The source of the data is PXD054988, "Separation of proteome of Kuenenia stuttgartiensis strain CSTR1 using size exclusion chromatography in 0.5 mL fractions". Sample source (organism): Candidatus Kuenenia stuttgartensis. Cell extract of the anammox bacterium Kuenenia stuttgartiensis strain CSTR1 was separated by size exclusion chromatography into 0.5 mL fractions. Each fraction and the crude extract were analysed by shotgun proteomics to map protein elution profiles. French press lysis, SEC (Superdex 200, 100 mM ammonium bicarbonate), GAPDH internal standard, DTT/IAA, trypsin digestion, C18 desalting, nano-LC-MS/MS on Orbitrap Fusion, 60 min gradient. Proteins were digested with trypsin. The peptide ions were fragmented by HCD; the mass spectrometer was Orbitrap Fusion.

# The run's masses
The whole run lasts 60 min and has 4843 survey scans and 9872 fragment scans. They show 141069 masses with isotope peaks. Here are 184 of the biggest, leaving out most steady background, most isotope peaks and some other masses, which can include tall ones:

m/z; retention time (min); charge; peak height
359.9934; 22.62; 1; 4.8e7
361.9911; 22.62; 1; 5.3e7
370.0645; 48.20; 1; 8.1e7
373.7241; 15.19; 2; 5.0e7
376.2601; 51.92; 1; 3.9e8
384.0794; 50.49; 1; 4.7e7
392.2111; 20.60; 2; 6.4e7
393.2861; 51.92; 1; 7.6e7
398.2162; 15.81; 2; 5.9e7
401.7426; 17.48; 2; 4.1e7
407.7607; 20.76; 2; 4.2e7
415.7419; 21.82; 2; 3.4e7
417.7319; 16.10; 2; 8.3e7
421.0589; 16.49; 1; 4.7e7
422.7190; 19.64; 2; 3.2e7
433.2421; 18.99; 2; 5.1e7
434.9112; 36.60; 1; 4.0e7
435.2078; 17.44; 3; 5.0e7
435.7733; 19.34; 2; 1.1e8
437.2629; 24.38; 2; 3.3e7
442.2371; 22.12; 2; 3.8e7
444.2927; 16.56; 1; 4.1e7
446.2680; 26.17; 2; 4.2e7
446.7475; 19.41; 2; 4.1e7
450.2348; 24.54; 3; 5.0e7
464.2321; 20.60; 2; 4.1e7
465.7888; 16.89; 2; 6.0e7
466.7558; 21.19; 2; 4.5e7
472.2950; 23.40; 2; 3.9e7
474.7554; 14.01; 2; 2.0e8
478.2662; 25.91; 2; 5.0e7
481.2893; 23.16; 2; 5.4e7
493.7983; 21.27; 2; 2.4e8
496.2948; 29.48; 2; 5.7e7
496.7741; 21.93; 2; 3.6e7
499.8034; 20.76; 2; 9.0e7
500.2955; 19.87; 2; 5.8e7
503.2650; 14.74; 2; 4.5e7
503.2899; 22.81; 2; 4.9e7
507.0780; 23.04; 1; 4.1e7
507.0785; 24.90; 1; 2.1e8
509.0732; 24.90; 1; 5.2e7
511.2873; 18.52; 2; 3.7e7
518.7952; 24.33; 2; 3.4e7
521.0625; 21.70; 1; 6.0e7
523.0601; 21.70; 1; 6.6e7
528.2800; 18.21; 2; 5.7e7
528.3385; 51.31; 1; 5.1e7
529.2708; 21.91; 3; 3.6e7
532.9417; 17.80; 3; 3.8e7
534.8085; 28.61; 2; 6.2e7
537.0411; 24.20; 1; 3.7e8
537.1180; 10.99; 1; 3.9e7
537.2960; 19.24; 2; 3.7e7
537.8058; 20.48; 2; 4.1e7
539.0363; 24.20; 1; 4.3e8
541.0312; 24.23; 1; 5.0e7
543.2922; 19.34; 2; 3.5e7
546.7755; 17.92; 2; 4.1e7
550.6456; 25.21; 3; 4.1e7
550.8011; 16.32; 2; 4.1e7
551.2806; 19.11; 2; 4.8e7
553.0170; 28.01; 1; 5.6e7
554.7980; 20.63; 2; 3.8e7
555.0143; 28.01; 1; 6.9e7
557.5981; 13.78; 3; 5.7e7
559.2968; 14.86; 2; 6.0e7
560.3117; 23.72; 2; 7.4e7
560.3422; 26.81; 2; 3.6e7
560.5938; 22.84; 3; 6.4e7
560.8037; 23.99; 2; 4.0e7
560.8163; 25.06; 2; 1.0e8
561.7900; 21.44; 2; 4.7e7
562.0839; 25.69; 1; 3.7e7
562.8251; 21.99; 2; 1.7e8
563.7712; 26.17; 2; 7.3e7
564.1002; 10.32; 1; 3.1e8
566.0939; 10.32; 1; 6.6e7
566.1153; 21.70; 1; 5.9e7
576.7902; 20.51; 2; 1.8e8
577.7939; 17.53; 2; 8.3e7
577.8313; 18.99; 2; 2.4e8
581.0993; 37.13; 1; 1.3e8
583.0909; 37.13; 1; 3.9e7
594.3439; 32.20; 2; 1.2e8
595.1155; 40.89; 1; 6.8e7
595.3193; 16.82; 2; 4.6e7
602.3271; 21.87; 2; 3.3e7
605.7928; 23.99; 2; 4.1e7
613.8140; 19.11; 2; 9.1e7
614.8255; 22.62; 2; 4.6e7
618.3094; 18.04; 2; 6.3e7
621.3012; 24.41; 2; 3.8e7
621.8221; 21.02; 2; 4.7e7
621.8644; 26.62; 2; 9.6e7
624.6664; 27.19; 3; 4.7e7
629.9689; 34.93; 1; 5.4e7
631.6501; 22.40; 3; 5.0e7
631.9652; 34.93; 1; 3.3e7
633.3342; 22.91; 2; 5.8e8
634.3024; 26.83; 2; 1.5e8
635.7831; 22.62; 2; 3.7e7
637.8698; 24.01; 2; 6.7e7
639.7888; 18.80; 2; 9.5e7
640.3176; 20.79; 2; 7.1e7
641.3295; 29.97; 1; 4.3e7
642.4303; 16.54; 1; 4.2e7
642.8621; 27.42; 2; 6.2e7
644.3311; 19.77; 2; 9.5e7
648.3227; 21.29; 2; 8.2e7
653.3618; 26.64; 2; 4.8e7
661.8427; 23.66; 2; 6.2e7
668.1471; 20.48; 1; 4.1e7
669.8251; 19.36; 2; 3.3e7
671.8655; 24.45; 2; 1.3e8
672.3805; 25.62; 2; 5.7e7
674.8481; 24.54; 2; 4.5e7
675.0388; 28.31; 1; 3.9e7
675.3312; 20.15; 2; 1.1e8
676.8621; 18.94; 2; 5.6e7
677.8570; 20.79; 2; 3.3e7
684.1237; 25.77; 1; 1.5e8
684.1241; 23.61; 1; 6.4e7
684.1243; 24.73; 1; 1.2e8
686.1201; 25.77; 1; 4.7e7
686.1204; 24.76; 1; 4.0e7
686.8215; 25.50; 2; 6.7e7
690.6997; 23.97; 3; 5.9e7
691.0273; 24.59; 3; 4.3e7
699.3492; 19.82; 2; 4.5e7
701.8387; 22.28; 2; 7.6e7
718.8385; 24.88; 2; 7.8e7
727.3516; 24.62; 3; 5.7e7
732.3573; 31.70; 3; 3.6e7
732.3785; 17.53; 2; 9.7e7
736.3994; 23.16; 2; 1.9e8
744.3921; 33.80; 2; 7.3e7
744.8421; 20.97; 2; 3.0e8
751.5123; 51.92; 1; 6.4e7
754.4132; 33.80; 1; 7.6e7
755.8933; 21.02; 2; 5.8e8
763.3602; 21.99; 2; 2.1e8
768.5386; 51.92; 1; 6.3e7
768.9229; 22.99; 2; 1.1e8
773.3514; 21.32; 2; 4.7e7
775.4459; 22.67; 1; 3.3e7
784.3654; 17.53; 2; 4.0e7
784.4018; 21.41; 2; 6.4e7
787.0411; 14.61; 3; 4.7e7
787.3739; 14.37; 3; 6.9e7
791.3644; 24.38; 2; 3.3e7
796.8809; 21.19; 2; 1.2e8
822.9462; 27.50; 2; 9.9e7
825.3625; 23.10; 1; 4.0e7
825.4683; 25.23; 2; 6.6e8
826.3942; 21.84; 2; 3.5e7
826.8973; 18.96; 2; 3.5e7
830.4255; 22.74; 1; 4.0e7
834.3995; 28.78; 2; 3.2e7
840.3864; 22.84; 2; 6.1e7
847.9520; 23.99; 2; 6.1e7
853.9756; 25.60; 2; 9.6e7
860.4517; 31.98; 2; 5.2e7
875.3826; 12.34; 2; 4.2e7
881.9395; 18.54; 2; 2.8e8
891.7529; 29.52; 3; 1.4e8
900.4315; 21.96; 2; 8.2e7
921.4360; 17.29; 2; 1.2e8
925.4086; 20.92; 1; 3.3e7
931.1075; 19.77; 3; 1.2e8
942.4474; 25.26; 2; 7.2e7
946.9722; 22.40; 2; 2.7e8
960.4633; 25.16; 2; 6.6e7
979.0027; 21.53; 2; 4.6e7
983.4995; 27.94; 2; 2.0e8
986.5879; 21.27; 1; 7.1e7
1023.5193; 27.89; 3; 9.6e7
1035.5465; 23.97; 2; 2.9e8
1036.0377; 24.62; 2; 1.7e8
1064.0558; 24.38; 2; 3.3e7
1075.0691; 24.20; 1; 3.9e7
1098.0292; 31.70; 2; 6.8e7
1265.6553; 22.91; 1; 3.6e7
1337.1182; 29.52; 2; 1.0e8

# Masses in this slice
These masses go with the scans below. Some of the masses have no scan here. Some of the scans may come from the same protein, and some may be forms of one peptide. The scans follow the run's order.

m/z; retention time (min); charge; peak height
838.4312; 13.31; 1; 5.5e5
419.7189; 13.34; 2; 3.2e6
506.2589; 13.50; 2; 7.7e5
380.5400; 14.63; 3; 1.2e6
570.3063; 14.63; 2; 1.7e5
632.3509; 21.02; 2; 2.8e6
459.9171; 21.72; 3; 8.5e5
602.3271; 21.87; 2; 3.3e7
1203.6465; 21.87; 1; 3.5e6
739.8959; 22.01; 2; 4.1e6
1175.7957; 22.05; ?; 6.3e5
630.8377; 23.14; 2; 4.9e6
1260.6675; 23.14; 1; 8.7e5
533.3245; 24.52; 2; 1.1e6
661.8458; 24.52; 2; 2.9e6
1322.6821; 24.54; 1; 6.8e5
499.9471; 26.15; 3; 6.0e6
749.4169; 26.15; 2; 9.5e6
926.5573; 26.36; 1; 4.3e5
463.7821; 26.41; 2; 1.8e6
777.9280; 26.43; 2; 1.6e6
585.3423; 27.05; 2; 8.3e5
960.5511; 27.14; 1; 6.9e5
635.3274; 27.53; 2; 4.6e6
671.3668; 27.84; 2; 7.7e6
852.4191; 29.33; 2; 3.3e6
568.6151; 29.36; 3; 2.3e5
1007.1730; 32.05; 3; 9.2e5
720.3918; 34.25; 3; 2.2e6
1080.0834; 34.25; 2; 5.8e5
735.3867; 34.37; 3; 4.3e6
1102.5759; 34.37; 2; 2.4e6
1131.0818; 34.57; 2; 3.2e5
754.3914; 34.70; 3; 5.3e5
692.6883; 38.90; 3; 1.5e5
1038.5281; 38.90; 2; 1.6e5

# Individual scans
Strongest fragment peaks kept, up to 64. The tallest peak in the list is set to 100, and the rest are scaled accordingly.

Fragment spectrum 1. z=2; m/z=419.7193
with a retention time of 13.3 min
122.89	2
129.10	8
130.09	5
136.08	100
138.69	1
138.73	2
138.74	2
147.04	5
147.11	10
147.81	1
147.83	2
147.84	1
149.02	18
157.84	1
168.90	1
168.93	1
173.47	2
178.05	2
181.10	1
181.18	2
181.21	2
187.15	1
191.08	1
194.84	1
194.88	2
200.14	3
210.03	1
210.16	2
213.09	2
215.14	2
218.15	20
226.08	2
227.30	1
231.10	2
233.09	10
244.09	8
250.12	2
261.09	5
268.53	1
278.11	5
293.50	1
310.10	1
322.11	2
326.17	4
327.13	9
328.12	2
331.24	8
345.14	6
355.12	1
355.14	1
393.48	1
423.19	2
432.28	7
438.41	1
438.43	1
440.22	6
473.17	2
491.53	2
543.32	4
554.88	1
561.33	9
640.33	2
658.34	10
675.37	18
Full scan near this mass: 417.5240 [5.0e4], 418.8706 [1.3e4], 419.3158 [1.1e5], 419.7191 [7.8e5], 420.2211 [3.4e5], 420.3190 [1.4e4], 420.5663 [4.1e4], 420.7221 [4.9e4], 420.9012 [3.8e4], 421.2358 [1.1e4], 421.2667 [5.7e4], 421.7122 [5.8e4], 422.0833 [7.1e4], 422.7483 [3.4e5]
Possible identities: {"YNETIAK": "high, 99%"}
Protein: DNA-directed RNA polymerase subunit beta (rpoB, Q1Q128, Kuenenia stuttgartiensis)
Assignments: 147.11 is y1; 218.15 is y2; 331.24 is y3; 432.28 is y4; 561.33 is y5; 675.37 is y6; 278.11 is b2; 129.10 is y1-H2O; 130.09 is y1-NH3; 200.14 is y2-H2O; 543.32 is y5-H2O; 658.34 is y6-NH3; 261.09 is b2-NH3; 250.12 is a2; 187.15 is internal TI-CO; 213.09 is internal ET-H2O; 215.14 is internal TI; 226.08 is internal NE-H2O; 231.10 is internal ET; 244.09 is internal NE; 327.13 is internal NET-H2O; 345.14 is internal NET; 136.08 is imm Y

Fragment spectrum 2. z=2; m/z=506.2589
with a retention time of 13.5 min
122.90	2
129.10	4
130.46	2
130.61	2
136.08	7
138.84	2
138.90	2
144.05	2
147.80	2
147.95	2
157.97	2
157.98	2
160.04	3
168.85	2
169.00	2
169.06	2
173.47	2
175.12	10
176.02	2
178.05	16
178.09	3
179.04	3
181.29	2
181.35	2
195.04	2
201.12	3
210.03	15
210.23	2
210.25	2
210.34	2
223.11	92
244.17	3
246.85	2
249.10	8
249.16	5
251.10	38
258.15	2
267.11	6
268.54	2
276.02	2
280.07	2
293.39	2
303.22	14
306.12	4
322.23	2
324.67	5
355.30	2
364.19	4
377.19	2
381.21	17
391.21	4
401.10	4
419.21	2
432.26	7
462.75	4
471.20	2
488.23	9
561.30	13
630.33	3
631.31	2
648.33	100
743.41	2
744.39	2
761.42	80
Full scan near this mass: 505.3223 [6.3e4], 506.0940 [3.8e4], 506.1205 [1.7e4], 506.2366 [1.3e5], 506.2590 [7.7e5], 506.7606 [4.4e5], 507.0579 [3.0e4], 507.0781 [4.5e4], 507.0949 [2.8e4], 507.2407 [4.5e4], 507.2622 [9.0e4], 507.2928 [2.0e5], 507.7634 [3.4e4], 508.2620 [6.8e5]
Possible identities: {"SYISEEKR": "high, 99%"}
Protein: DNA-directed RNA polymerase subunit beta (rpoB, Q1Q128, Kuenenia stuttgartiensis)
Assignments: 175.12 is y1; 303.22 is y2; 432.26 is y3; 561.30 is y4; 648.33 is y5; 324.67 is y5++; 761.42 is y6; 381.21 is y6++; 462.75 is y7++; 251.10 is b2; 364.19 is b3; 419.21 is b7++; 630.33 is y5-H2O; 631.31 is y5-NH3; 743.41 is y6-H2O; 744.39 is y6-NH3; 223.11 is a2; 201.12 is internal IS; 258.15 is internal EK; 136.08 is imm Y

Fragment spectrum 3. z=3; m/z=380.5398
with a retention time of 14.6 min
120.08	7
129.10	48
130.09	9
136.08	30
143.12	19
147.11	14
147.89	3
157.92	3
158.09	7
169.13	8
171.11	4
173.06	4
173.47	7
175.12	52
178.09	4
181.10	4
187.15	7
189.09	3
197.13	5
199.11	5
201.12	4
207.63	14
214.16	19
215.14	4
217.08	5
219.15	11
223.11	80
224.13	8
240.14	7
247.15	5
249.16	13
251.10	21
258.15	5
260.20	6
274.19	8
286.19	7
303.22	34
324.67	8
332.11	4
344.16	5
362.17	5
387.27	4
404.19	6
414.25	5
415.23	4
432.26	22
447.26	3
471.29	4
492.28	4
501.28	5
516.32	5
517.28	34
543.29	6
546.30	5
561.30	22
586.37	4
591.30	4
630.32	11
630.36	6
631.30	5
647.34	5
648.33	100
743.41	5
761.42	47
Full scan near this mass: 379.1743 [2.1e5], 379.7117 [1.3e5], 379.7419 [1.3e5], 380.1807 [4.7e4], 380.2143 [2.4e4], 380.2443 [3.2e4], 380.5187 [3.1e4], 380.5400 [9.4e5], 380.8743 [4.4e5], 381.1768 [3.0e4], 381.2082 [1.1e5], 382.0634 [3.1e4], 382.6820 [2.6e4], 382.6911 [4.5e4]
Relative to scan 2, this peptide measures about 128.09 Da heavier. Shared peaks include that scan's y1, y2, y3, y4, y5, y5++ and y6. Moved by the same mass: scan 2's b3 to 492.28 (b4 here).
Possible identities: {"KSYISEEKR": "high, 99%"}
Protein: DNA-directed RNA polymerase subunit beta (rpoB, Q1Q128, Kuenenia stuttgartiensis)
Assignments: 175.12 is y1; 303.22 is y2; 432.26 is y3; 561.30 is y4; 648.33 is y5; 324.67 is y5++; 761.42 is y6; 492.28 is b4; 158.09 is y1-NH3; 286.19 is y2-NH3; 414.25 is y3-H2O; 415.23 is y3-NH3; 207.63 is y3-H2O++; 543.29 is y4-H2O; 630.32 is y5-H2O; 631.30 is y5-NH3; 743.41 is y6-H2O; 199.11 is b2-NH3; 362.17 is b3-NH3; 181.10 is b3-H2O++; 189.09 is internal SE-CO; 201.12 is internal IS; 217.08 is internal SE; 223.11 is internal SY-CO; 240.14 is internal EK-H2O; 251.10 is internal SY; 258.15 is internal EK; 136.08 is imm Y

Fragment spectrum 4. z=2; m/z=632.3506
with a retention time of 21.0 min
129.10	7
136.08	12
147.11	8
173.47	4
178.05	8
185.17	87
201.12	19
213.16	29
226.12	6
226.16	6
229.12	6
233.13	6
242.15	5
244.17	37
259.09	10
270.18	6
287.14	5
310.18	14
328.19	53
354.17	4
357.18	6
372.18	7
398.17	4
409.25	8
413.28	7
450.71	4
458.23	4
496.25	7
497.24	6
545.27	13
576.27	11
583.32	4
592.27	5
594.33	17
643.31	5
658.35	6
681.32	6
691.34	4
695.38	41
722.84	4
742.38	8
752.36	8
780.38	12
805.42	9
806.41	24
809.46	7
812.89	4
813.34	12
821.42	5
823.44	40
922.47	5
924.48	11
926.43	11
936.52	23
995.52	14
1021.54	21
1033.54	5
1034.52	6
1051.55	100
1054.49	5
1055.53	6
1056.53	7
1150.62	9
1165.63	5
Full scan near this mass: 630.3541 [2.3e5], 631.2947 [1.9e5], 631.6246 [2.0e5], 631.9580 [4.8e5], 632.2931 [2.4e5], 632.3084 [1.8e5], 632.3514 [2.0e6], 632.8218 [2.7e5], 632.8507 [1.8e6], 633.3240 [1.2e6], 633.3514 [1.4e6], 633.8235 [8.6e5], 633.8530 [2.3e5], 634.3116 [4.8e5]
Possible identities: {"LVDIQTGQVYK": "high, 99%"}
Protein: DNA-directed RNA polymerase subunit beta (rpoB, Q1Q128, Kuenenia stuttgartiensis)
Assignments: 147.11 is y1; 310.18 is y2; 409.25 is y3; 594.33 is y5; 695.38 is y6; 823.44 is y7; 936.52 is y8; 1051.55 is y9; 1150.62 is y10; 213.16 is b2; 328.19 is b3; 129.10 is y1-H2O; 805.42 is y7-H2O; 806.41 is y7-NH3; 1033.54 is y9-H2O; 1034.52 is y9-NH3; 185.17 is a2; 201.12 is internal DI-CO; 229.12 is internal DI; 242.15 is internal IQ; 287.14 is internal QTG; 357.18 is internal DIQ; 458.23 is internal DIQT; 136.08 is imm Y

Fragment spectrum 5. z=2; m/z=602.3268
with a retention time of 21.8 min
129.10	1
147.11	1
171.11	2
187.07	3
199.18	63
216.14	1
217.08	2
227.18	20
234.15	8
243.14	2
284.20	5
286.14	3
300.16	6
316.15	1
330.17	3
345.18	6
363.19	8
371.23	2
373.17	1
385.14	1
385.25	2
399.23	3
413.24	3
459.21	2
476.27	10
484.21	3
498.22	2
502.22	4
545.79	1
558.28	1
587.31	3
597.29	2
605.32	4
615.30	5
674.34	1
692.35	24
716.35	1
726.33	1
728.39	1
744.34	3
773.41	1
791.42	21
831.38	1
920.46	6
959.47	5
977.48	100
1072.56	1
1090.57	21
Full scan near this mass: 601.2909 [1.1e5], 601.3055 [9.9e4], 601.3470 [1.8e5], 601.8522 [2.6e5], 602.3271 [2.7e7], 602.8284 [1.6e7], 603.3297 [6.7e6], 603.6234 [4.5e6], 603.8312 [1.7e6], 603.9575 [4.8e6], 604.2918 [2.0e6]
Possible identities: {"ILGEVSEIESK": "high, 99%"}
Protein: DNA-directed RNA polymerase subunit beta (rpoB, Q1Q128, Kuenenia stuttgartiensis)
Assignments: 147.11 is y1; 234.15 is y2; 363.19 is y3; 476.27 is y4; 605.32 is y5; 692.35 is y6; 791.42 is y7; 920.46 is y8; 977.48 is y9; 1090.57 is y10; 545.79 is y10++; 227.18 is b2; 284.20 is b3; 413.24 is b4; 728.39 is b7; 129.10 is y1-H2O; 216.14 is y2-H2O; 345.18 is y3-H2O; 587.31 is y5-H2O; 674.34 is y6-H2O; 773.41 is y7-H2O; 959.47 is y9-H2O; 1072.56 is y10-H2O; 199.18 is a2; 385.25 is a4; 171.11 is internal LG; 187.07 is internal GE; 217.08 is internal SE; 243.14 is internal EI; 286.14 is internal GEV; 300.16 is internal LGE; 316.15 is internal EVS; 330.17 is internal SEI; 373.17 is internal GEVS; 399.23 is internal LGEV; 459.21 is internal SEIE

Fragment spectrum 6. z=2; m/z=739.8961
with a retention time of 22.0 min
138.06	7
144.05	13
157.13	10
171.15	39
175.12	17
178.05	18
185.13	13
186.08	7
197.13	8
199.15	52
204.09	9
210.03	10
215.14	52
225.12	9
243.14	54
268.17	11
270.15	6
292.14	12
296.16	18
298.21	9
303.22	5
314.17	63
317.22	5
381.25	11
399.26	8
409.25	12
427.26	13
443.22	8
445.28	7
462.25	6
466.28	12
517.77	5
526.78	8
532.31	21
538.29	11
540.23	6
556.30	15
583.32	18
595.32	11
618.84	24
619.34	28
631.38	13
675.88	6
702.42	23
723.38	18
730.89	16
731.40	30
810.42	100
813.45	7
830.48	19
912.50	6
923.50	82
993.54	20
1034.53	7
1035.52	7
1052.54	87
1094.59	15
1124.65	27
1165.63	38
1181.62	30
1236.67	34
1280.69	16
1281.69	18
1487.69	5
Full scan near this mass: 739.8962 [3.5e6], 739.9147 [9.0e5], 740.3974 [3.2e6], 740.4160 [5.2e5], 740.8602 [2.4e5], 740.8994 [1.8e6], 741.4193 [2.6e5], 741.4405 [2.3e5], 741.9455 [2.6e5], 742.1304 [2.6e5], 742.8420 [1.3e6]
Possible identities: {"ELALEISQEYKR": "high, 99%"}
Protein: DNA-directed RNA polymerase subunit beta (rpoB, Q1Q128, Kuenenia stuttgartiensis)
Assignments: 175.12 is y1; 303.22 is y2; 466.28 is y3; 595.32 is y4; 723.38 is y5; 810.42 is y6; 923.50 is y7; 462.25 is y7++; 1052.54 is y8; 526.78 is y8++; 1165.63 is y9; 583.32 is y9++; 1236.67 is y10; 618.84 is y10++; 243.14 is b2; 314.17 is b3; 427.26 is b4; 556.30 is b5; 1034.53 is y8-H2O; 1035.52 is y8-NH3; 517.77 is y8-H2O++; 225.12 is b2-H2O; 296.16 is b3-H2O; 409.25 is b4-H2O; 538.29 is b5-H2O; 215.14 is a2; 399.26 is a4; 730.89 is prec-H2O++; 157.13 is internal LA-CO; 185.13 is internal LA; 298.21 is internal LAL; 619.34 is y10++ isotope

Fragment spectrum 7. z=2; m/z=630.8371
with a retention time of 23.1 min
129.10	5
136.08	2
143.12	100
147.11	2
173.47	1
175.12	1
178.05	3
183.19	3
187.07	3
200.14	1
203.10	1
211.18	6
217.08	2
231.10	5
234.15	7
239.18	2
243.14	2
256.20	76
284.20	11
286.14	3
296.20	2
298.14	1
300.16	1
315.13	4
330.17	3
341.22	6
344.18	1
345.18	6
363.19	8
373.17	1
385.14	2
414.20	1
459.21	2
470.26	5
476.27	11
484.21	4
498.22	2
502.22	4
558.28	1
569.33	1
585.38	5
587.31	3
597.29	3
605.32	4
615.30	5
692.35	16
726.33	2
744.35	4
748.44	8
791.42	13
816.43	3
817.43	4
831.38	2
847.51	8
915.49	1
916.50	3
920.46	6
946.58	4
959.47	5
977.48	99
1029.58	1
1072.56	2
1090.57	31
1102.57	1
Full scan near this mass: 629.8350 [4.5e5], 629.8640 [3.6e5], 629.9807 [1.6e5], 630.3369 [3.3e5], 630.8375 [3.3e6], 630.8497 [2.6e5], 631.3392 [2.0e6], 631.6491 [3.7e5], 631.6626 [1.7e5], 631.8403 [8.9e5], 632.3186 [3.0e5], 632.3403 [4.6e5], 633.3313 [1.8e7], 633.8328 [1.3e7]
Against scan 5, the neutral mass is about 57.02 Da heavier. The peaks in common include scan 5's y3, y4, y5, y6, y7, y8, y9 and y10. Moved by the same mass: that scan's b2 to 284.20, b3 to 341.22, b4 to 470.26.
Possible identities: {"[Carbamidomethyl]-ILGEVSEIESK": "fairly high, 85%"}
Protein: DNA-directed RNA polymerase subunit beta (rpoB, Q1Q128, Kuenenia stuttgartiensis)
Assignments: 147.11 is y1; 234.15 is y2; 363.19 is y3; 476.27 is y4; 605.32 is y5; 692.35 is y6; 791.42 is y7; 920.46 is y8; 977.48 is y9; 1090.57 is y10; 284.20 is b2; 341.22 is b3; 470.26 is b4; 569.33 is b5; 129.10 is y1-H2O; 345.18 is y3-H2O; 587.31 is y5-H2O; 959.47 is y9-H2O; 1072.56 is y10-H2O; 143.12 is a1; 256.20 is a2; 187.07 is internal GE; 217.08 is internal SE; 243.14 is internal EI; 286.14 is internal GEV; 300.16 is internal LGE; 330.17 is internal SEI; 373.17 is internal GEVS; 459.21 is internal SEIE

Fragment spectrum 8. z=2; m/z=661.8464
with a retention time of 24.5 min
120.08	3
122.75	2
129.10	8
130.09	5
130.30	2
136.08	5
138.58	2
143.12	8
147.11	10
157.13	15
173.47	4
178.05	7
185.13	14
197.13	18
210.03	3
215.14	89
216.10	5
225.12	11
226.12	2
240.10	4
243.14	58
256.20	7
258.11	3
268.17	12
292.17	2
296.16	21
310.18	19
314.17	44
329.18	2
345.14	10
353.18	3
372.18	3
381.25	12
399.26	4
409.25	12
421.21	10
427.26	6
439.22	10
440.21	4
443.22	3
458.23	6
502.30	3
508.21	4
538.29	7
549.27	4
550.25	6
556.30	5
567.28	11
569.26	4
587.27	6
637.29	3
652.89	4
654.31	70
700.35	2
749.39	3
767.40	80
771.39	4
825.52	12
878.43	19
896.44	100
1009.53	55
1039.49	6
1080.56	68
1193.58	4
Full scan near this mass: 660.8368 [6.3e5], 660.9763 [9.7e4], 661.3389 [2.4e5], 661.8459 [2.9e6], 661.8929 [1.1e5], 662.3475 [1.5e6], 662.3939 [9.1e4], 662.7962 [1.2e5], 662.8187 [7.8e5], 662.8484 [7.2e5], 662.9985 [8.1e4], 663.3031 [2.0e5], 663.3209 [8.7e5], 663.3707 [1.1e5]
Relative to scan 6, this peptide measures about 156.10 Da lighter. Shared peaks include scan 6's b2, b3, b4 and b5. Shifted by that mass: that scan's y2 to 147.11 (y1 here), y3 to 310.18 (y2 here), y4 to 439.22 (y3 here), y5 to 567.28 (y4 here), y6 to 654.31 (y5 here).
Possible identities: {"ELALEISQEYK": "high, 99%"}
Protein: DNA-directed RNA polymerase subunit beta (rpoB, Q1Q128, Kuenenia stuttgartiensis)
Assignments: 147.11 is y1; 310.18 is y2; 439.22 is y3; 567.28 is y4; 654.31 is y5; 767.40 is y6; 896.44 is y7; 1009.53 is y8; 1080.56 is y9; 243.14 is b2; 314.17 is b3; 427.26 is b4; 556.30 is b5; 129.10 is y1-H2O; 130.09 is y1-NH3; 292.17 is y2-H2O; 421.21 is y3-H2O; 549.27 is y4-H2O; 550.25 is y4-NH3; 637.29 is y5-NH3; 749.39 is y6-H2O; 878.43 is y7-H2O; 440.21 is y7-NH3++; 225.12 is b2-H2O; 296.16 is b3-H2O; 409.25 is b4-H2O; 538.29 is b5-H2O; 215.14 is a2; 399.26 is a4; 157.13 is internal LA-CO; 185.13 is internal LA; 216.10 is internal SQ; 240.10 is internal QE-H2O; 258.11 is internal QE; 329.18 is internal ISQ; 345.14 is internal SQE; 458.23 is internal EISQ; 508.21 is internal SQEY; 136.08 is imm Y

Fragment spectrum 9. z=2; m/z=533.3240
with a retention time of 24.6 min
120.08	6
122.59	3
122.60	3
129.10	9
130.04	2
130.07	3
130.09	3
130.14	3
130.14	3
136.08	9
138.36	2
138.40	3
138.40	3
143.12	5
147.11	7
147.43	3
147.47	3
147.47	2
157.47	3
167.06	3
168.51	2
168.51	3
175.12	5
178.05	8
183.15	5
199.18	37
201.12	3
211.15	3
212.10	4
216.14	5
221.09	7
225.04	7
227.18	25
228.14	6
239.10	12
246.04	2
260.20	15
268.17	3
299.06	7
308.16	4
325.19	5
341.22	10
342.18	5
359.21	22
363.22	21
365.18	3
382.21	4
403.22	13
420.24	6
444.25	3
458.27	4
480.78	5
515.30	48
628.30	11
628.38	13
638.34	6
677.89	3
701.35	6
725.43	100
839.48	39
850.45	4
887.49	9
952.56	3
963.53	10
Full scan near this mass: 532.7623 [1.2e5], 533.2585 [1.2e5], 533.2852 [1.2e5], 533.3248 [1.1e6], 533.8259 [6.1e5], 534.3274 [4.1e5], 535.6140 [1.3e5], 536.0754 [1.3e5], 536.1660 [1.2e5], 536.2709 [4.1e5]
Possible identities: {"LLNPLGVPSR": "high, 99%"}
Protein: DNA-directed RNA polymerase subunit beta (rpoB, Q1Q128, Kuenenia stuttgartiensis)
Assignments: 175.12 is y1; 359.21 is y3; 458.27 is y4; 515.30 is y5; 628.38 is y6; 725.43 is y7; 363.22 is y7++; 839.48 is y8; 420.24 is y8++; 952.56 is y9; 227.18 is b2; 341.22 is b3; 342.18 is y3-NH3; 199.18 is a2; 183.15 is internal PL-CO; 211.15 is internal PL; 212.10 is internal NP; 228.14 is internal LN; 268.17 is internal PLG; 325.19 is internal LNP; 382.21 is internal NPLG

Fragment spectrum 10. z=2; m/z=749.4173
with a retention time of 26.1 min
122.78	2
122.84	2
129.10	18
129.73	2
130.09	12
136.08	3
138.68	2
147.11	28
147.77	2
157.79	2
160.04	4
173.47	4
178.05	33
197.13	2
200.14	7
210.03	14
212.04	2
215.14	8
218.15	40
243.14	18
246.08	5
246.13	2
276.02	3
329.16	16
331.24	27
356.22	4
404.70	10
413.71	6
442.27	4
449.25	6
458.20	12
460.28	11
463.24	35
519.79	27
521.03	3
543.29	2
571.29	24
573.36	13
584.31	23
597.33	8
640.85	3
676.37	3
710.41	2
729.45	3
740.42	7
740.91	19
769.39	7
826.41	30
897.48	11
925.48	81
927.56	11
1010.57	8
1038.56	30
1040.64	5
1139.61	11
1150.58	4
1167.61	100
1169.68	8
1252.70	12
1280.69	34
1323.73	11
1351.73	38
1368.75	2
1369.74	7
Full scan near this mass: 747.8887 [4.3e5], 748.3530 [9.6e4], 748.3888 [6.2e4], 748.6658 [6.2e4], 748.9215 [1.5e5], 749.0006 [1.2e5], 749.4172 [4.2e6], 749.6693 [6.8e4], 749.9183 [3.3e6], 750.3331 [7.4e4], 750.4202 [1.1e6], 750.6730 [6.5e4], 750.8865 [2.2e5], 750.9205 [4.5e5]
Possible identities: {"RGDELPTGVLELAK": "high, 99%"}
Protein: DNA-directed RNA polymerase subunit beta (rpoB, Q1Q128, Kuenenia stuttgartiensis)
Assignments: 147.11 is y1; 218.15 is y2; 331.24 is y3; 460.28 is y4; 573.36 is y5; 729.45 is y7; 927.56 is y9; 1040.64 is y10; 1169.68 is y11; 329.16 is b3; 458.20 is b4; 571.29 is b5; 769.39 is b7; 826.41 is b8; 413.71 is b8++; 925.48 is b9; 463.24 is b9++; 1038.56 is b10; 519.79 is b10++; 1167.61 is b11; 584.31 is b11++; 1280.69 is b12; 640.85 is b12++; 1351.73 is b13; 676.37 is b13++; 129.10 is y1-H2O; 130.09 is y1-NH3; 200.14 is y2-H2O; 442.27 is y4-H2O; 1323.73 is y13-H2O; 404.70 is b8-H2O++; 1150.58 is b11-NH3; 543.29 is a5; 897.48 is a9; 1010.57 is a10; 1139.61 is a11; 1252.70 is a12; 740.42 is prec-H2O++; 740.91 is prec-NH3++; 215.14 is internal EL-CO; 243.14 is internal EL; 356.22 is internal LEL; 597.33 is internal PTGVLE

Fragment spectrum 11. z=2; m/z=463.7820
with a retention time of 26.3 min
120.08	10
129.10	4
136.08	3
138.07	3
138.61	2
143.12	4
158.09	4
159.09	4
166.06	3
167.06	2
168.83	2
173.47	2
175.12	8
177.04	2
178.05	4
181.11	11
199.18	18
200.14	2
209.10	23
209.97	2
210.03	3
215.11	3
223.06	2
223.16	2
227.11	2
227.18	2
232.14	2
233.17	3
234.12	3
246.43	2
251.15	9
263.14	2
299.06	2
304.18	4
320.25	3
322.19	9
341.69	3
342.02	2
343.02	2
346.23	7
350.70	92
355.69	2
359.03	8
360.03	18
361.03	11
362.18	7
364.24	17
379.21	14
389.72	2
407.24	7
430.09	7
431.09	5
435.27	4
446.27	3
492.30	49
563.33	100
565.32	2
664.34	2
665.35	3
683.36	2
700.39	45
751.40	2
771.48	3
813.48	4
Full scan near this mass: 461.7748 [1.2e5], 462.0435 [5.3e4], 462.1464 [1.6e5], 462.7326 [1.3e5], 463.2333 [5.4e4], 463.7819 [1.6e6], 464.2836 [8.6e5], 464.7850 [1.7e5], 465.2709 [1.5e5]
Possible identities: {"LLHAIFGR": "high, 99%"}
Protein: DNA-directed RNA polymerase subunit beta (rpoB, Q1Q128, Kuenenia stuttgartiensis)
Assignments: 175.12 is y1; 232.14 is y2; 379.21 is y3; 492.30 is y4; 563.33 is y5; 700.39 is y6; 350.70 is y6++; 813.48 is y7; 407.24 is y7++; 227.18 is b2; 364.24 is b3; 435.27 is b4; 158.09 is y1-NH3; 215.11 is y2-NH3; 362.18 is y3-NH3; 683.36 is y6-NH3; 346.23 is b3-H2O; 199.18 is a2; 181.11 is internal HA-CO; 209.10 is internal HA; 223.16 is internal LH-CO; 251.15 is internal LH; 322.19 is internal LHA; 120.08 is imm F

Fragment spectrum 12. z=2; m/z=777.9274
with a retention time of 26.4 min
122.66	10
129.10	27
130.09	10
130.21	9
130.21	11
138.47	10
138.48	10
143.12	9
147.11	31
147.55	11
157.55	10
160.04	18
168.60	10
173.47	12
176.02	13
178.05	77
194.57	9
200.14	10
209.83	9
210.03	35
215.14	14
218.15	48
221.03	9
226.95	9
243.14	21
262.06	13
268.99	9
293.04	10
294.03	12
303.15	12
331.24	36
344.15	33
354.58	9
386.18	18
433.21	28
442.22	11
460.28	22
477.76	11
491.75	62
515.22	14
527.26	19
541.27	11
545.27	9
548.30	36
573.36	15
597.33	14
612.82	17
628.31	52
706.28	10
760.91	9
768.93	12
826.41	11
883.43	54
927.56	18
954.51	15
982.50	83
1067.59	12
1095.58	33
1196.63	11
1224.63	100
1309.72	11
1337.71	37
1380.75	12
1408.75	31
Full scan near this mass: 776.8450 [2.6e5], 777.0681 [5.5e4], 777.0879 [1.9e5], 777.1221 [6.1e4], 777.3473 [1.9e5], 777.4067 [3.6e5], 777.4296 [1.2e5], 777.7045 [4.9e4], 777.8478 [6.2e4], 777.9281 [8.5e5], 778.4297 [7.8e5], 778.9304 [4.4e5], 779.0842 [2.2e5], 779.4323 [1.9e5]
Possible identities: {"RGD[Carbamidomethyl]ELPTGVLELAK": "very low, 25%", "[Carbamidomethyl]-RGDELPTGVLELAK": "very low, 20%"}
Same sequence; the site is what is uncertain.
Protein: DNA-directed RNA polymerase subunit beta (rpoB, Q1Q128, Kuenenia stuttgartiensis), if the peptide is right
Assignments, assuming the first: 147.11 is y1; 218.15 is y2; 331.24 is y3; 460.28 is y4; 573.36 is y5; 927.56 is y9; 386.18 is b3; 515.22 is b4; 628.31 is b5; 826.41 is b7; 883.43 is b8; 442.22 is b8++; 982.50 is b9; 491.75 is b9++; 1095.58 is b10; 548.30 is b10++; 1224.63 is b11; 612.82 is b11++; 1337.71 is b12; 1408.75 is b13; 129.10 is y1-H2O; 130.09 is y1-NH3; 200.14 is y2-H2O; 1380.75 is y13-H2O; 433.21 is b8-H2O++; 954.51 is a9; 1067.59 is a10; 1196.63 is a11; 1309.72 is a12; 768.93 is prec-H2O++; 215.14 is internal EL-CO; 243.14 is internal EL; 597.33 is internal PTGVLE

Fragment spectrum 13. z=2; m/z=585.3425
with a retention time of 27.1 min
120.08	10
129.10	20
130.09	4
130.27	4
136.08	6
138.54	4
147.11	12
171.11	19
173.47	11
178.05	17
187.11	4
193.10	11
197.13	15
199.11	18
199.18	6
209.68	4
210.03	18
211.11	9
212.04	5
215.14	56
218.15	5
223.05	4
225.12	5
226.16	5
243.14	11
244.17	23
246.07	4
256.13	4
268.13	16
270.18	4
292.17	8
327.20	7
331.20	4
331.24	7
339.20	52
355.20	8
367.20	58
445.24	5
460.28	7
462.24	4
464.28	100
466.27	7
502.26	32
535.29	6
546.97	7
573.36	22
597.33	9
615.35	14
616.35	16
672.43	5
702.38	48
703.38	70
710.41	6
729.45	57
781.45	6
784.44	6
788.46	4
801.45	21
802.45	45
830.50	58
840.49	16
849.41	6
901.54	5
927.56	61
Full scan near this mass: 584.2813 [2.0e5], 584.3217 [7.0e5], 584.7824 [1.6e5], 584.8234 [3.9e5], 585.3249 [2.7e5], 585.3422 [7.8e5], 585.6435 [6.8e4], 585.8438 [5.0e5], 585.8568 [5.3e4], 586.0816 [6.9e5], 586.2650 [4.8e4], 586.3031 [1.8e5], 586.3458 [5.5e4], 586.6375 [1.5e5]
Relative to scan 10, the neutral mass is about 328.15 Da lighter. Shared peaks include scan 10's y1, y2, y3, y4, y5, y7 and y9. Shifted by that mass: that scan's b5 to 243.14 (b2 here), b9 to 597.33 (b6 here), b10 to 710.41 (b7 here).
Possible identities: {"ELPTGVLELAK": "high, 99%"}
Protein: DNA-directed RNA polymerase subunit beta (rpoB, Q1Q128, Kuenenia stuttgartiensis)
Assignments: 147.11 is y1; 218.15 is y2; 331.24 is y3; 460.28 is y4; 573.36 is y5; 672.43 is y6; 729.45 is y7; 830.50 is y8; 927.56 is y9; 464.28 is y9++; 243.14 is b2; 597.33 is b6; 710.41 is b7; 129.10 is y1-H2O; 130.09 is y1-NH3; 225.12 is b2-H2O; 215.14 is a2; 256.13 is internal PTG; 270.18 is internal GVL; 355.20 is internal PTGV

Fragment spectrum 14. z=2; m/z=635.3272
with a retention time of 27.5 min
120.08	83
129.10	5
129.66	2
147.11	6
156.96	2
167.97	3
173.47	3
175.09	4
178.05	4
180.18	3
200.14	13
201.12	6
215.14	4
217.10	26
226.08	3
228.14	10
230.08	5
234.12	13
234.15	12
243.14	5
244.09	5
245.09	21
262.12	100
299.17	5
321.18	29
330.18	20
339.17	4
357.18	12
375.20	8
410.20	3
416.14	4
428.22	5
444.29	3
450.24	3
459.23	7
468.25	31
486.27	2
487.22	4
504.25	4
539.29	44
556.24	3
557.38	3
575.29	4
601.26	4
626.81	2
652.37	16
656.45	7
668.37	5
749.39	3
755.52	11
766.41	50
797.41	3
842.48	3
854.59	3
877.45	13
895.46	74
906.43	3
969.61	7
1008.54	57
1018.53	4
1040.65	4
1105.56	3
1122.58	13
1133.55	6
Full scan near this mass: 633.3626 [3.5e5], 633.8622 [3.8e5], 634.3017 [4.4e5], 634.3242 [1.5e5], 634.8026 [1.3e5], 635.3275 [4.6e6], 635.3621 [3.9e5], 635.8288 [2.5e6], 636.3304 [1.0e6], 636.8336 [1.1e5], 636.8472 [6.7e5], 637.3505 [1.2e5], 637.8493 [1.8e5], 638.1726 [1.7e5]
Possible identities: {"FNIENIAFSSK": "high, 99%"}
Protein: DNA-directed RNA polymerase subunit beta (rpoB, Q1Q128, Kuenenia stuttgartiensis)
Assignments: 147.11 is y1; 234.15 is y2; 321.18 is y3; 468.25 is y4; 539.29 is y5; 652.37 is y6; 766.41 is y7; 895.46 is y8; 1008.54 is y9; 1122.58 is y10; 262.12 is b2; 375.20 is b3; 504.25 is b4; 129.10 is y1-H2O; 450.24 is y4-H2O; 749.39 is y7-NH3; 877.45 is y8-H2O; 1105.56 is y10-NH3; 245.09 is b2-NH3; 487.22 is b4-NH3; 601.26 is b5-NH3; 234.12 is a2; 626.81 is prec-NH3++; 200.14 is internal NI-CO; 215.14 is internal IE-CO; 226.08 is internal EN-H2O; 228.14 is internal NI; 243.14 is internal IE; 244.09 is internal EN; 299.17 is internal NIA; 339.17 is internal NIE-H2O; 357.18 is internal NIE; 428.22 is internal ENIA; 120.08 is imm F

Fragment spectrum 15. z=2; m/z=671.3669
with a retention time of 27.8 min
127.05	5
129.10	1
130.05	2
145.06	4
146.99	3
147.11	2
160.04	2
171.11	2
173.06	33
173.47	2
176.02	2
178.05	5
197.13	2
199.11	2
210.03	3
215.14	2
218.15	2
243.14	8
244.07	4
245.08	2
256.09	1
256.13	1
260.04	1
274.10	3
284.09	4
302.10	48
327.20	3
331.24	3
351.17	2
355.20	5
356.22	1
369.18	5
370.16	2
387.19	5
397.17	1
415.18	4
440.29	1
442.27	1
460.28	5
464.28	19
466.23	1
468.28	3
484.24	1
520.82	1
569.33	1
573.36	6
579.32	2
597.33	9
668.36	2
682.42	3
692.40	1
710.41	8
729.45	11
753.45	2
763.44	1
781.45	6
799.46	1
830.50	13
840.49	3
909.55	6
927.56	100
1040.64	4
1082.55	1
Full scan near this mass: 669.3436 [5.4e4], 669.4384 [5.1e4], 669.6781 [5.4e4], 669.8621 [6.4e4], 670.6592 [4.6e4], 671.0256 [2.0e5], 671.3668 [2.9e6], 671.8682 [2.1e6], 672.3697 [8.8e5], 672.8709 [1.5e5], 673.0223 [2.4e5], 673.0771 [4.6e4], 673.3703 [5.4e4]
Relative to scan 10, the neutral mass is about 156.10 Da lighter. Shared peaks include that scan's y1, y2, y3, y4, y5, y7, y9 and y10. Shifted by that mass: that scan's b3 to 173.06 (b2 here), b4 to 302.10 (b3 here), b5 to 415.18 (b4 here).
Possible identities: {"GDELPTGVLELAK": "high, 99%"}
Protein: DNA-directed RNA polymerase subunit beta (rpoB, Q1Q128, Kuenenia stuttgartiensis)
Assignments: 147.11 is y1; 218.15 is y2; 331.24 is y3; 460.28 is y4; 573.36 is y5; 729.45 is y7; 830.50 is y8; 927.56 is y9; 464.28 is y9++; 1040.64 is y10; 520.82 is y10++; 173.06 is b2; 302.10 is b3; 415.18 is b4; 129.10 is y1-H2O; 442.27 is y4-H2O; 909.55 is y9-H2O; 284.09 is b3-H2O; 397.17 is b4-H2O; 145.06 is a2; 274.10 is a3; 387.19 is a4; 171.11 is internal PT-CO; 199.11 is internal PT; 215.14 is internal EL-CO; 243.14 is internal EL; 245.08 is internal DE; 256.13 is internal PTG; 355.20 is internal PTGV; 356.22 is internal LEL; 468.28 is internal PTGVL; 597.33 is internal PTGVLE

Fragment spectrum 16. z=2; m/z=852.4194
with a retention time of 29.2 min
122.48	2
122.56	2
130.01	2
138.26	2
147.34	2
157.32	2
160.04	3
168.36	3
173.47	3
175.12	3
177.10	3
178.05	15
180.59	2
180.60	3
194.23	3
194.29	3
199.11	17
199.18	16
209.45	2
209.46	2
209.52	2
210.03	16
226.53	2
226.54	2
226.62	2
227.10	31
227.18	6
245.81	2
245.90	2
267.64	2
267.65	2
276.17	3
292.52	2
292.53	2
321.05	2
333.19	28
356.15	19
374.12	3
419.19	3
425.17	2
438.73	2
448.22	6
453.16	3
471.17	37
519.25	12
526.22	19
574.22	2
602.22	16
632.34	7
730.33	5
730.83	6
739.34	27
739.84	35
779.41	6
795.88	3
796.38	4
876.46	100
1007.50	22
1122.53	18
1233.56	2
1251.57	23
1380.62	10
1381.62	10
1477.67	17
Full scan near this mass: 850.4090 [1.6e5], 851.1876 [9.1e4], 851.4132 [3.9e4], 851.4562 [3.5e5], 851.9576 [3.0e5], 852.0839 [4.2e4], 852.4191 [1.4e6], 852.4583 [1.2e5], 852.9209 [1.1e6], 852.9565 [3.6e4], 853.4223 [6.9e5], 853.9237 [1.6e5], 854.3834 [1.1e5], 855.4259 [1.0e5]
Possible identities: {"ILPEEDMPFLADGTR": "high, 99%"}
Protein: DNA-directed RNA polymerase subunit beta (rpoB, Q1Q128, Kuenenia stuttgartiensis)
Assignments: 175.12 is y1; 333.19 is y3; 448.22 is y4; 519.25 is y5; 632.34 is y6; 779.41 is y7; 876.46 is y8; 438.73 is y8++; 1007.50 is y9; 1122.53 is y10; 1251.57 is y11; 1380.62 is y12; 1477.67 is y13; 739.34 is y13++; 795.88 is y14++; 227.18 is b2; 1233.56 is y11-H2O; 730.33 is y13-H2O++; 199.18 is a2; 199.11 is internal PE-CO; 227.10 is internal PE; 356.15 is internal PEE; 374.12 is internal EED; 471.17 is internal PEED; 602.22 is internal PEEDM; 730.83 is y13-H2O++ isotope; 739.84 is y13++ isotope; 796.38 is y14++ isotope; 1381.62 is y12 isotope

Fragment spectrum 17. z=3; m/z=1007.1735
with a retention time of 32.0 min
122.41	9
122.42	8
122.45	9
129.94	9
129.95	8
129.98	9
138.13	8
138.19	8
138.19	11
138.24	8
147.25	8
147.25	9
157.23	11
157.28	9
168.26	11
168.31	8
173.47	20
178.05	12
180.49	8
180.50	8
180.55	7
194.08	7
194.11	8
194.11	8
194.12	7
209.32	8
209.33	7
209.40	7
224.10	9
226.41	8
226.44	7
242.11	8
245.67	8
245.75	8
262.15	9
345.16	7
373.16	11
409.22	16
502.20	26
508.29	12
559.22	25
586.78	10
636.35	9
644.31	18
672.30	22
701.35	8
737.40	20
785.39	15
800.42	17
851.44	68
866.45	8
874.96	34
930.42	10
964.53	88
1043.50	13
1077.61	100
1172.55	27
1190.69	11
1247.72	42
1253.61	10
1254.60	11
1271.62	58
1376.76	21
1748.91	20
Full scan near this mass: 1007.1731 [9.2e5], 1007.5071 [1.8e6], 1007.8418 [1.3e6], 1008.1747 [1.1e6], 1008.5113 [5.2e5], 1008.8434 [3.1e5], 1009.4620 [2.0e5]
Possible identities: {"AGEDVKNESLEVPSGMEGIIINTQVFSR": "high, 99%"}
Protein: DNA-directed RNA polymerase subunit beta (rpoB, Q1Q128, Kuenenia stuttgartiensis)
Assignments: 262.15 is y2; 409.22 is y3; 508.29 is y4; 636.35 is y5; 737.40 is y6; 851.44 is y7; 964.53 is y8; 1077.61 is y9; 1190.69 is y10; 1247.72 is y11; 1376.76 is y12; 1748.91 is y16; 874.96 is y16++; 930.42 is b9; 1043.50 is b10; 1172.55 is b11; 586.78 is b11++; 1271.62 is b12; 866.45 is y16-NH3++; 1253.61 is b12-H2O; 1254.60 is b12-NH3; 224.10 is internal PSG-H2O; 242.11 is internal PSG; 373.16 is internal PSGM; 502.20 is internal PSGME; 559.22 is internal PSGMEG

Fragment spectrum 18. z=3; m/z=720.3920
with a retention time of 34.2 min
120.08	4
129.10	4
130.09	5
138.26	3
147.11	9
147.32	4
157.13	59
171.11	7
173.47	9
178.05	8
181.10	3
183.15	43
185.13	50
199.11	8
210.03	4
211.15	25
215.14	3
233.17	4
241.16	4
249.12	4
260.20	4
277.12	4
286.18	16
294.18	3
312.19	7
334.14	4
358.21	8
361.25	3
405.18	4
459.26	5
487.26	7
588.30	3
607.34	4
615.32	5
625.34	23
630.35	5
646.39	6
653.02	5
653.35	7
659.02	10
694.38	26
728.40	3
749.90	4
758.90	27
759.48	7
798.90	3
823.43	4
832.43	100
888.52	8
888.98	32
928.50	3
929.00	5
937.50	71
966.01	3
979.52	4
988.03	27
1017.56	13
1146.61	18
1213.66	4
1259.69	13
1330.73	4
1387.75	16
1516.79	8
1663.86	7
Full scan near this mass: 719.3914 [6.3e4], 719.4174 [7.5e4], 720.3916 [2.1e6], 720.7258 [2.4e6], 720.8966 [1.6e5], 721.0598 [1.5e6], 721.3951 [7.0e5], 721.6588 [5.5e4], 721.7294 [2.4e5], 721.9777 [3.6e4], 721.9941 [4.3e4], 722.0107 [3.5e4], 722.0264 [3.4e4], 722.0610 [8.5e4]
Possible identities: {"AITPIFEGALEEEIRETLK": "high, 99%"}
Protein: DNA-directed RNA polymerase subunit beta (rpoB, Q1Q128, Kuenenia stuttgartiensis)
Assignments: 147.11 is y1; 260.20 is y2; 361.25 is y3; 646.39 is y5; 759.48 is y6; 888.52 is y7; 1017.56 is y8; 1146.61 is y9; 1259.69 is y10; 630.35 is y10++; 1330.73 is y11; 1387.75 is y12; 694.38 is y12++; 1516.79 is y13; 758.90 is y13++; 1663.86 is y14; 832.43 is y14++; 888.98 is y15++; 937.50 is y16++; 625.34 is y16+++; 988.03 is y17++; 659.02 is y17+++; 185.13 is b2; 286.18 is b3; 129.10 is y1-H2O; 130.09 is y1-NH3; 749.90 is y13-H2O++; 823.43 is y14-H2O++; 928.50 is y16-H2O++; 929.00 is y16-NH3++; 979.52 is y17-NH3++; 157.13 is a2; 171.11 is internal TP-CO; 181.10 is internal TP-H2O; 183.15 is internal PI-CO; 199.11 is internal TP; 211.15 is internal PI; 215.14 is internal IT; 249.12 is internal FE-CO; 277.12 is internal FE; 294.18 is internal ITP-H2O; 312.19 is internal ITP; 334.14 is internal FEG; 358.21 is internal PIF; 405.18 is internal FEGA; 459.26 is internal TPIF; 487.26 is internal PIFE; 615.32 is internal PIFEGA; 120.08 is imm F

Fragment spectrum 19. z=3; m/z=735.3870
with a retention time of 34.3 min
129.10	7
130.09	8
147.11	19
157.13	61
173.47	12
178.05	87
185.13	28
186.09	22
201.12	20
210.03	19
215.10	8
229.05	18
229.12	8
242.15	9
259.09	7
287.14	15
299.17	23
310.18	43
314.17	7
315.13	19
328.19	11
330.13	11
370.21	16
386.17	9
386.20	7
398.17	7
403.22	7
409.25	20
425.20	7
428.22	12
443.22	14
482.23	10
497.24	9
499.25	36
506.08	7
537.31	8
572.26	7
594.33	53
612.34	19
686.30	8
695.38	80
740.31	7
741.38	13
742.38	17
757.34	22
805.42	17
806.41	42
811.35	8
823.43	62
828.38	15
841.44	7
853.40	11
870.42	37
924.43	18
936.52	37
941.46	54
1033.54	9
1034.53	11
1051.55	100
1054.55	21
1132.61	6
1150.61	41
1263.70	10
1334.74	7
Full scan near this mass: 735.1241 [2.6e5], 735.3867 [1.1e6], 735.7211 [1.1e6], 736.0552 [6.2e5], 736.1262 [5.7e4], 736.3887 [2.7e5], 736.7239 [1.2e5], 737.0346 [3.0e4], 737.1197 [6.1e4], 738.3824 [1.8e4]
Compared with scan 4, this peptide measures about 940.45 Da heavier. Shared peaks include that scan's y2, y3, y5, y6, y7, y8, y9 and y10.
Possible identities: {"AINAEIEEALVDIQTGQVYK": "high, 99%"}
Protein: DNA-directed RNA polymerase subunit beta (rpoB, Q1Q128, Kuenenia stuttgartiensis)
Assignments: 147.11 is y1; 310.18 is y2; 409.25 is y3; 537.31 is y4; 594.33 is y5; 695.38 is y6; 823.43 is y7; 936.52 is y8; 1051.55 is y9; 1150.61 is y10; 1263.70 is y11; 1334.74 is y12; 185.13 is b2; 299.17 is b3; 370.21 is b4; 499.25 is b5; 612.34 is b6; 741.38 is b7; 870.42 is b8; 941.46 is b9; 1054.55 is b10; 129.10 is y1-H2O; 130.09 is y1-NH3; 805.42 is y7-H2O; 806.41 is y7-NH3; 403.22 is y7-H2O++; 1033.54 is y9-H2O; 1034.53 is y9-NH3; 1132.61 is y10-H2O; 482.23 is b5-NH3; 853.40 is b8-NH3; 924.43 is b9-NH3; 157.13 is a2; 186.09 is internal NA; 201.12 is internal DI-CO; 215.10 is internal VD; 229.12 is internal DI; 242.15 is internal IQ; 259.09 is internal EE; 287.14 is internal QTG; 314.17 is internal AEI; 315.13 is internal NAE; 328.19 is internal LVD; 330.13 is internal EEA; 386.20 is internal TGQV; 428.22 is internal INAE; 443.22 is internal AEIE

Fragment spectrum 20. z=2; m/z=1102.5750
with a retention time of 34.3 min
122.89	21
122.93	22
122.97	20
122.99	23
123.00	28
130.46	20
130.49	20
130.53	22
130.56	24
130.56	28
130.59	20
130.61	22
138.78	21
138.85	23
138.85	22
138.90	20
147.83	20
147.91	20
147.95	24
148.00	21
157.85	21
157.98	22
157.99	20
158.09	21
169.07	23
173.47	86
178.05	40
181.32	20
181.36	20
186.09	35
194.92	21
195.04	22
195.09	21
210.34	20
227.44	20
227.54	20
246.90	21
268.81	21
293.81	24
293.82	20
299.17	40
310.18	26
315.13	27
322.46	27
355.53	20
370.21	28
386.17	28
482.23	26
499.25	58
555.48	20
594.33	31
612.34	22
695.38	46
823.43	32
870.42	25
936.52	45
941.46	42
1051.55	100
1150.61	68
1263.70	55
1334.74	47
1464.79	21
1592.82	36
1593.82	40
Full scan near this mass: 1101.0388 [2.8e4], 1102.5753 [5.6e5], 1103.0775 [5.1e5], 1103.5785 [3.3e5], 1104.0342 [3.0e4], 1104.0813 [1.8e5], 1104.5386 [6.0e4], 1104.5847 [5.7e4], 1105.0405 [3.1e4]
The same neutral mass as scan 19, in a different charge state and at about the same time. The peaks in common include that scan's y5, y6, y7, y8, y9, y10, y11 and y12.
Possible identities: {"AINAEIEEALVDIQTGQVYK": "high, 98%"}
Protein: DNA-directed RNA polymerase subunit beta (rpoB, Q1Q128, Kuenenia stuttgartiensis)
Assignments: 310.18 is y2; 594.33 is y5; 695.38 is y6; 823.43 is y7; 936.52 is y8; 1051.55 is y9; 1150.61 is y10; 1263.70 is y11; 1334.74 is y12; 1592.82 is y14; 299.17 is b3; 370.21 is b4; 499.25 is b5; 612.34 is b6; 870.42 is b8; 941.46 is b9; 482.23 is b5-NH3; 158.09 is internal NA-CO; 186.09 is internal NA; 315.13 is internal NAE; 1593.82 is y14 isotope

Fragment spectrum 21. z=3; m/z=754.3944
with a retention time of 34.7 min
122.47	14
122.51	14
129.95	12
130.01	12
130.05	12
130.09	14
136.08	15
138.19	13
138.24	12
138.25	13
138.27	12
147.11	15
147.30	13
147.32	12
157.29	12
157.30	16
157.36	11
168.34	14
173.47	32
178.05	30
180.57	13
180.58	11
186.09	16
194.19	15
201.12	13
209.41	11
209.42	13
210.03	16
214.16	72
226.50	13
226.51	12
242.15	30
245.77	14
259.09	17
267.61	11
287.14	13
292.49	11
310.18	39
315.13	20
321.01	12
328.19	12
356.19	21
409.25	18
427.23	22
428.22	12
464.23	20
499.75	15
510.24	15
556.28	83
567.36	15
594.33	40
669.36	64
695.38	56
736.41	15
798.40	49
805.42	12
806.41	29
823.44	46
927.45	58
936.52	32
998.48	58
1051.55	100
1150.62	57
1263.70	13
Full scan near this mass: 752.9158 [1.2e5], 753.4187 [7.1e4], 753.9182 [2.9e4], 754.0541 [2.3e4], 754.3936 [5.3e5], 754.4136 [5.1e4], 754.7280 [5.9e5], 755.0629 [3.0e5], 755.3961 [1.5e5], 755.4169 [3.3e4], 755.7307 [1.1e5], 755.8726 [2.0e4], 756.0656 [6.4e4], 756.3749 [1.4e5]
Relative to scan 19, this peptide measures about 57.02 Da heavier. Recurring here: scan 19's y3, y5, y6, y7, y8, y9, y10 and y11. Moved by the same mass: scan 19's b2 to 242.15, b3 to 356.19, b4 to 427.23, b5 to 556.28, b6 to 669.36.
Possible identities: {"[Carbamidomethyl]-AINAEIEEALVDIQTGQVYK": "medium, 70%"}
Protein: DNA-directed RNA polymerase subunit beta (rpoB, Q1Q128, Kuenenia stuttgartiensis), if the peptide is right
Assignments: 147.11 is y1; 310.18 is y2; 409.25 is y3; 594.33 is y5; 695.38 is y6; 823.44 is y7; 936.52 is y8; 1051.55 is y9; 1150.62 is y10; 1263.70 is y11; 242.15 is b2; 356.19 is b3; 427.23 is b4; 556.28 is b5; 669.36 is b6; 798.40 is b7; 927.45 is b8; 998.48 is b9; 130.09 is y1-NH3; 805.42 is y7-H2O; 806.41 is y7-NH3; 214.16 is a2; 186.09 is internal NA; 259.09 is internal EE; 287.14 is internal QTG; 315.13 is internal NAE; 328.19 is internal LVD; 428.22 is internal INAE; 136.08 is imm Y

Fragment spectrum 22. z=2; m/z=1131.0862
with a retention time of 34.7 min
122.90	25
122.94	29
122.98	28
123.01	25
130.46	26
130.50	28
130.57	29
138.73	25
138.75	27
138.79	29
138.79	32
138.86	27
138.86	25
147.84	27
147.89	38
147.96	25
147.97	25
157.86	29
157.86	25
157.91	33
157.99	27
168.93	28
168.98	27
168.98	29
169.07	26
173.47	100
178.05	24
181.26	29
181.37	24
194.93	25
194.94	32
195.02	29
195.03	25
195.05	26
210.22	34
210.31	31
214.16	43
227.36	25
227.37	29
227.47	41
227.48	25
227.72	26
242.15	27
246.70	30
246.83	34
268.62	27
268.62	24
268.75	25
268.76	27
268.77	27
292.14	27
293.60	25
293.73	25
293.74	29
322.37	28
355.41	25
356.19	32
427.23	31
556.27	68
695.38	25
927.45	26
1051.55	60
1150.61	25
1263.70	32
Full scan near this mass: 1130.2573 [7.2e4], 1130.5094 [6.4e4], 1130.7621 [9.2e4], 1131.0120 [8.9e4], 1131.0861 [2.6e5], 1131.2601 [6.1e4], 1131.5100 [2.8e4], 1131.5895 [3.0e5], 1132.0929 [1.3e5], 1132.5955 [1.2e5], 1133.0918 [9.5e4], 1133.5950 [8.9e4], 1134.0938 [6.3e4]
Possible identities: {"[Carbamidomethyl]-AINAEIEEALVDIQTGQVYK": "low, 40%"}
Protein: DNA-directed RNA polymerase subunit beta (rpoB, Q1Q128, Kuenenia stuttgartiensis), if the peptide is right
Assignments: 695.38 is y6; 1051.55 is y9; 1150.61 is y10; 1263.70 is y11; 242.15 is b2; 356.19 is b3; 427.23 is b4; 556.27 is b5; 927.45 is b8; 214.16 is a2

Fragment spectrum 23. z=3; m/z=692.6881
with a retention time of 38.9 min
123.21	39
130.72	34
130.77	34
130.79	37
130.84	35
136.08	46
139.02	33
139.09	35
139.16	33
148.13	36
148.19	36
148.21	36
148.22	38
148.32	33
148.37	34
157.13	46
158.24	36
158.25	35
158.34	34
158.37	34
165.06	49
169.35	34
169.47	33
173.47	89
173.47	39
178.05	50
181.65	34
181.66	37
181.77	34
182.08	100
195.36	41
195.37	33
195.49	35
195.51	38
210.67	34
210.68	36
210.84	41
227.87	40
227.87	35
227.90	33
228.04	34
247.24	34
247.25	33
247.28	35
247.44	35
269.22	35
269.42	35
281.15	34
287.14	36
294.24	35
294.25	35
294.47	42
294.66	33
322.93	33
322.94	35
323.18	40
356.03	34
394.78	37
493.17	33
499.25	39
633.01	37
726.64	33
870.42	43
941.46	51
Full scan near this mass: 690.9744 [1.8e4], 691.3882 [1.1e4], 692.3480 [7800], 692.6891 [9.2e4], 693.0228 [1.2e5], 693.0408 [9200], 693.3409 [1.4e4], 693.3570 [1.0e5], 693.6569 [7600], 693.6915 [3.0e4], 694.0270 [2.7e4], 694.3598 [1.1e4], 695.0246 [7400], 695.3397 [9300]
Compared with scan 20, this peptide measures about 128.09 Da lighter. The peaks in common include that scan's b5, b8 and b9. Moved by the same mass: scan 20's y2 to 182.08 (y1 here).
Possible identities: {"AINAEIEEALVDIQTGQVY": "fairly high, 90%"}
Protein: DNA-directed RNA polymerase subunit beta (rpoB, Q1Q128, Kuenenia stuttgartiensis)
Assignments: 182.08 is y1; 281.15 is y2; 499.25 is b5; 870.42 is b8; 941.46 is b9; 157.13 is a2; 136.08 is imm Y

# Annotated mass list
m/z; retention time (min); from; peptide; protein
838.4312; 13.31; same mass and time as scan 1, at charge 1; YNETIAK; rpoB
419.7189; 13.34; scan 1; YNETIAK; rpoB
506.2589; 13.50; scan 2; SYISEEKR; rpoB
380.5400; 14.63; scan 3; KSYISEEKR; rpoB
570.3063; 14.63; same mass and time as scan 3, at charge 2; KSYISEEKR; rpoB
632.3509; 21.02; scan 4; LVDIQTGQVYK; rpoB
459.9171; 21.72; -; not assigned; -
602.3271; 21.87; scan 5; ILGEVSEIESK; rpoB
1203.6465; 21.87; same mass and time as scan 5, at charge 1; ILGEVSEIESK; rpoB
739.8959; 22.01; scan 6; ELALEISQEYKR; rpoB
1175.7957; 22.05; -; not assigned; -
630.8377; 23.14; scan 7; [Carbamidomethyl]-ILGEVSEIESK; rpoB
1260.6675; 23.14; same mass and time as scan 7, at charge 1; [Carbamidomethyl]-ILGEVSEIESK; rpoB
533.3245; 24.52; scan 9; LLNPLGVPSR; rpoB
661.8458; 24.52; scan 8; ELALEISQEYK; rpoB
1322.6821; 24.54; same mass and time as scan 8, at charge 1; ELALEISQEYK; rpoB
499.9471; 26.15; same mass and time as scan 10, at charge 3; RGDELPTGVLELAK; rpoB
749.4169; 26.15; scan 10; RGDELPTGVLELAK; rpoB
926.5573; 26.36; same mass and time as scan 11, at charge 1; LLHAIFGR; rpoB
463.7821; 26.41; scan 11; LLHAIFGR; rpoB
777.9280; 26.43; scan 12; RGD[Carbamidomethyl]ELPTGVLELAK (only a guess); rpoB, if the peptide is right
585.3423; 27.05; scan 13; ELPTGVLELAK; rpoB
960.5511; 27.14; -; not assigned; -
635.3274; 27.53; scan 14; FNIENIAFSSK; rpoB
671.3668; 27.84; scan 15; GDELPTGVLELAK; rpoB
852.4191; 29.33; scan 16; ILPEEDMPFLADGTR; rpoB
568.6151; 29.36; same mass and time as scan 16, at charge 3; ILPEEDMPFLADGTR; rpoB
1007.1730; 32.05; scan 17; AGEDVKNESLEVPSGMEGIIINTQVFSR; rpoB
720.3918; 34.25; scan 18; AITPIFEGALEEEIRETLK; rpoB
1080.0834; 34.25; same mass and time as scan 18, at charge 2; AITPIFEGALEEEIRETLK; rpoB
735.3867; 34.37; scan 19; AINAEIEEALVDIQTGQVYK; rpoB
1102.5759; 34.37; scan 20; AINAEIEEALVDIQTGQVYK; rpoB
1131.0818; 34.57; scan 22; [Carbamidomethyl]-AINAEIEEALVDIQTGQVYK (only a guess); rpoB, if the peptide is right
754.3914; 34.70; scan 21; [Carbamidomethyl]-AINAEIEEALVDIQTGQVYK (uncertain); rpoB, if the peptide is right
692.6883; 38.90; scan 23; AINAEIEEALVDIQTGQVY; rpoB
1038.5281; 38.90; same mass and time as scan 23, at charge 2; AINAEIEEALVDIQTGQVY; rpoB

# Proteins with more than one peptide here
- Scans 1, 2, 3, 4, 5, 6, 7, 8, 9, 10, 11, 13, 14, 15, 16, 17, 18, 19, 20 and 23: 18 peptides of DNA-directed RNA polymerase subunit beta (rpoB, Q1Q128, Kuenenia stuttgartiensis). These scans cover residues 822-866, 869-886, 894-913, 930-940, 944-955, 973-986, 1014-1028, 1032-1041 and 1063-1081 of its 1230 residues. Scans 12, 21 and 22 may belong here too.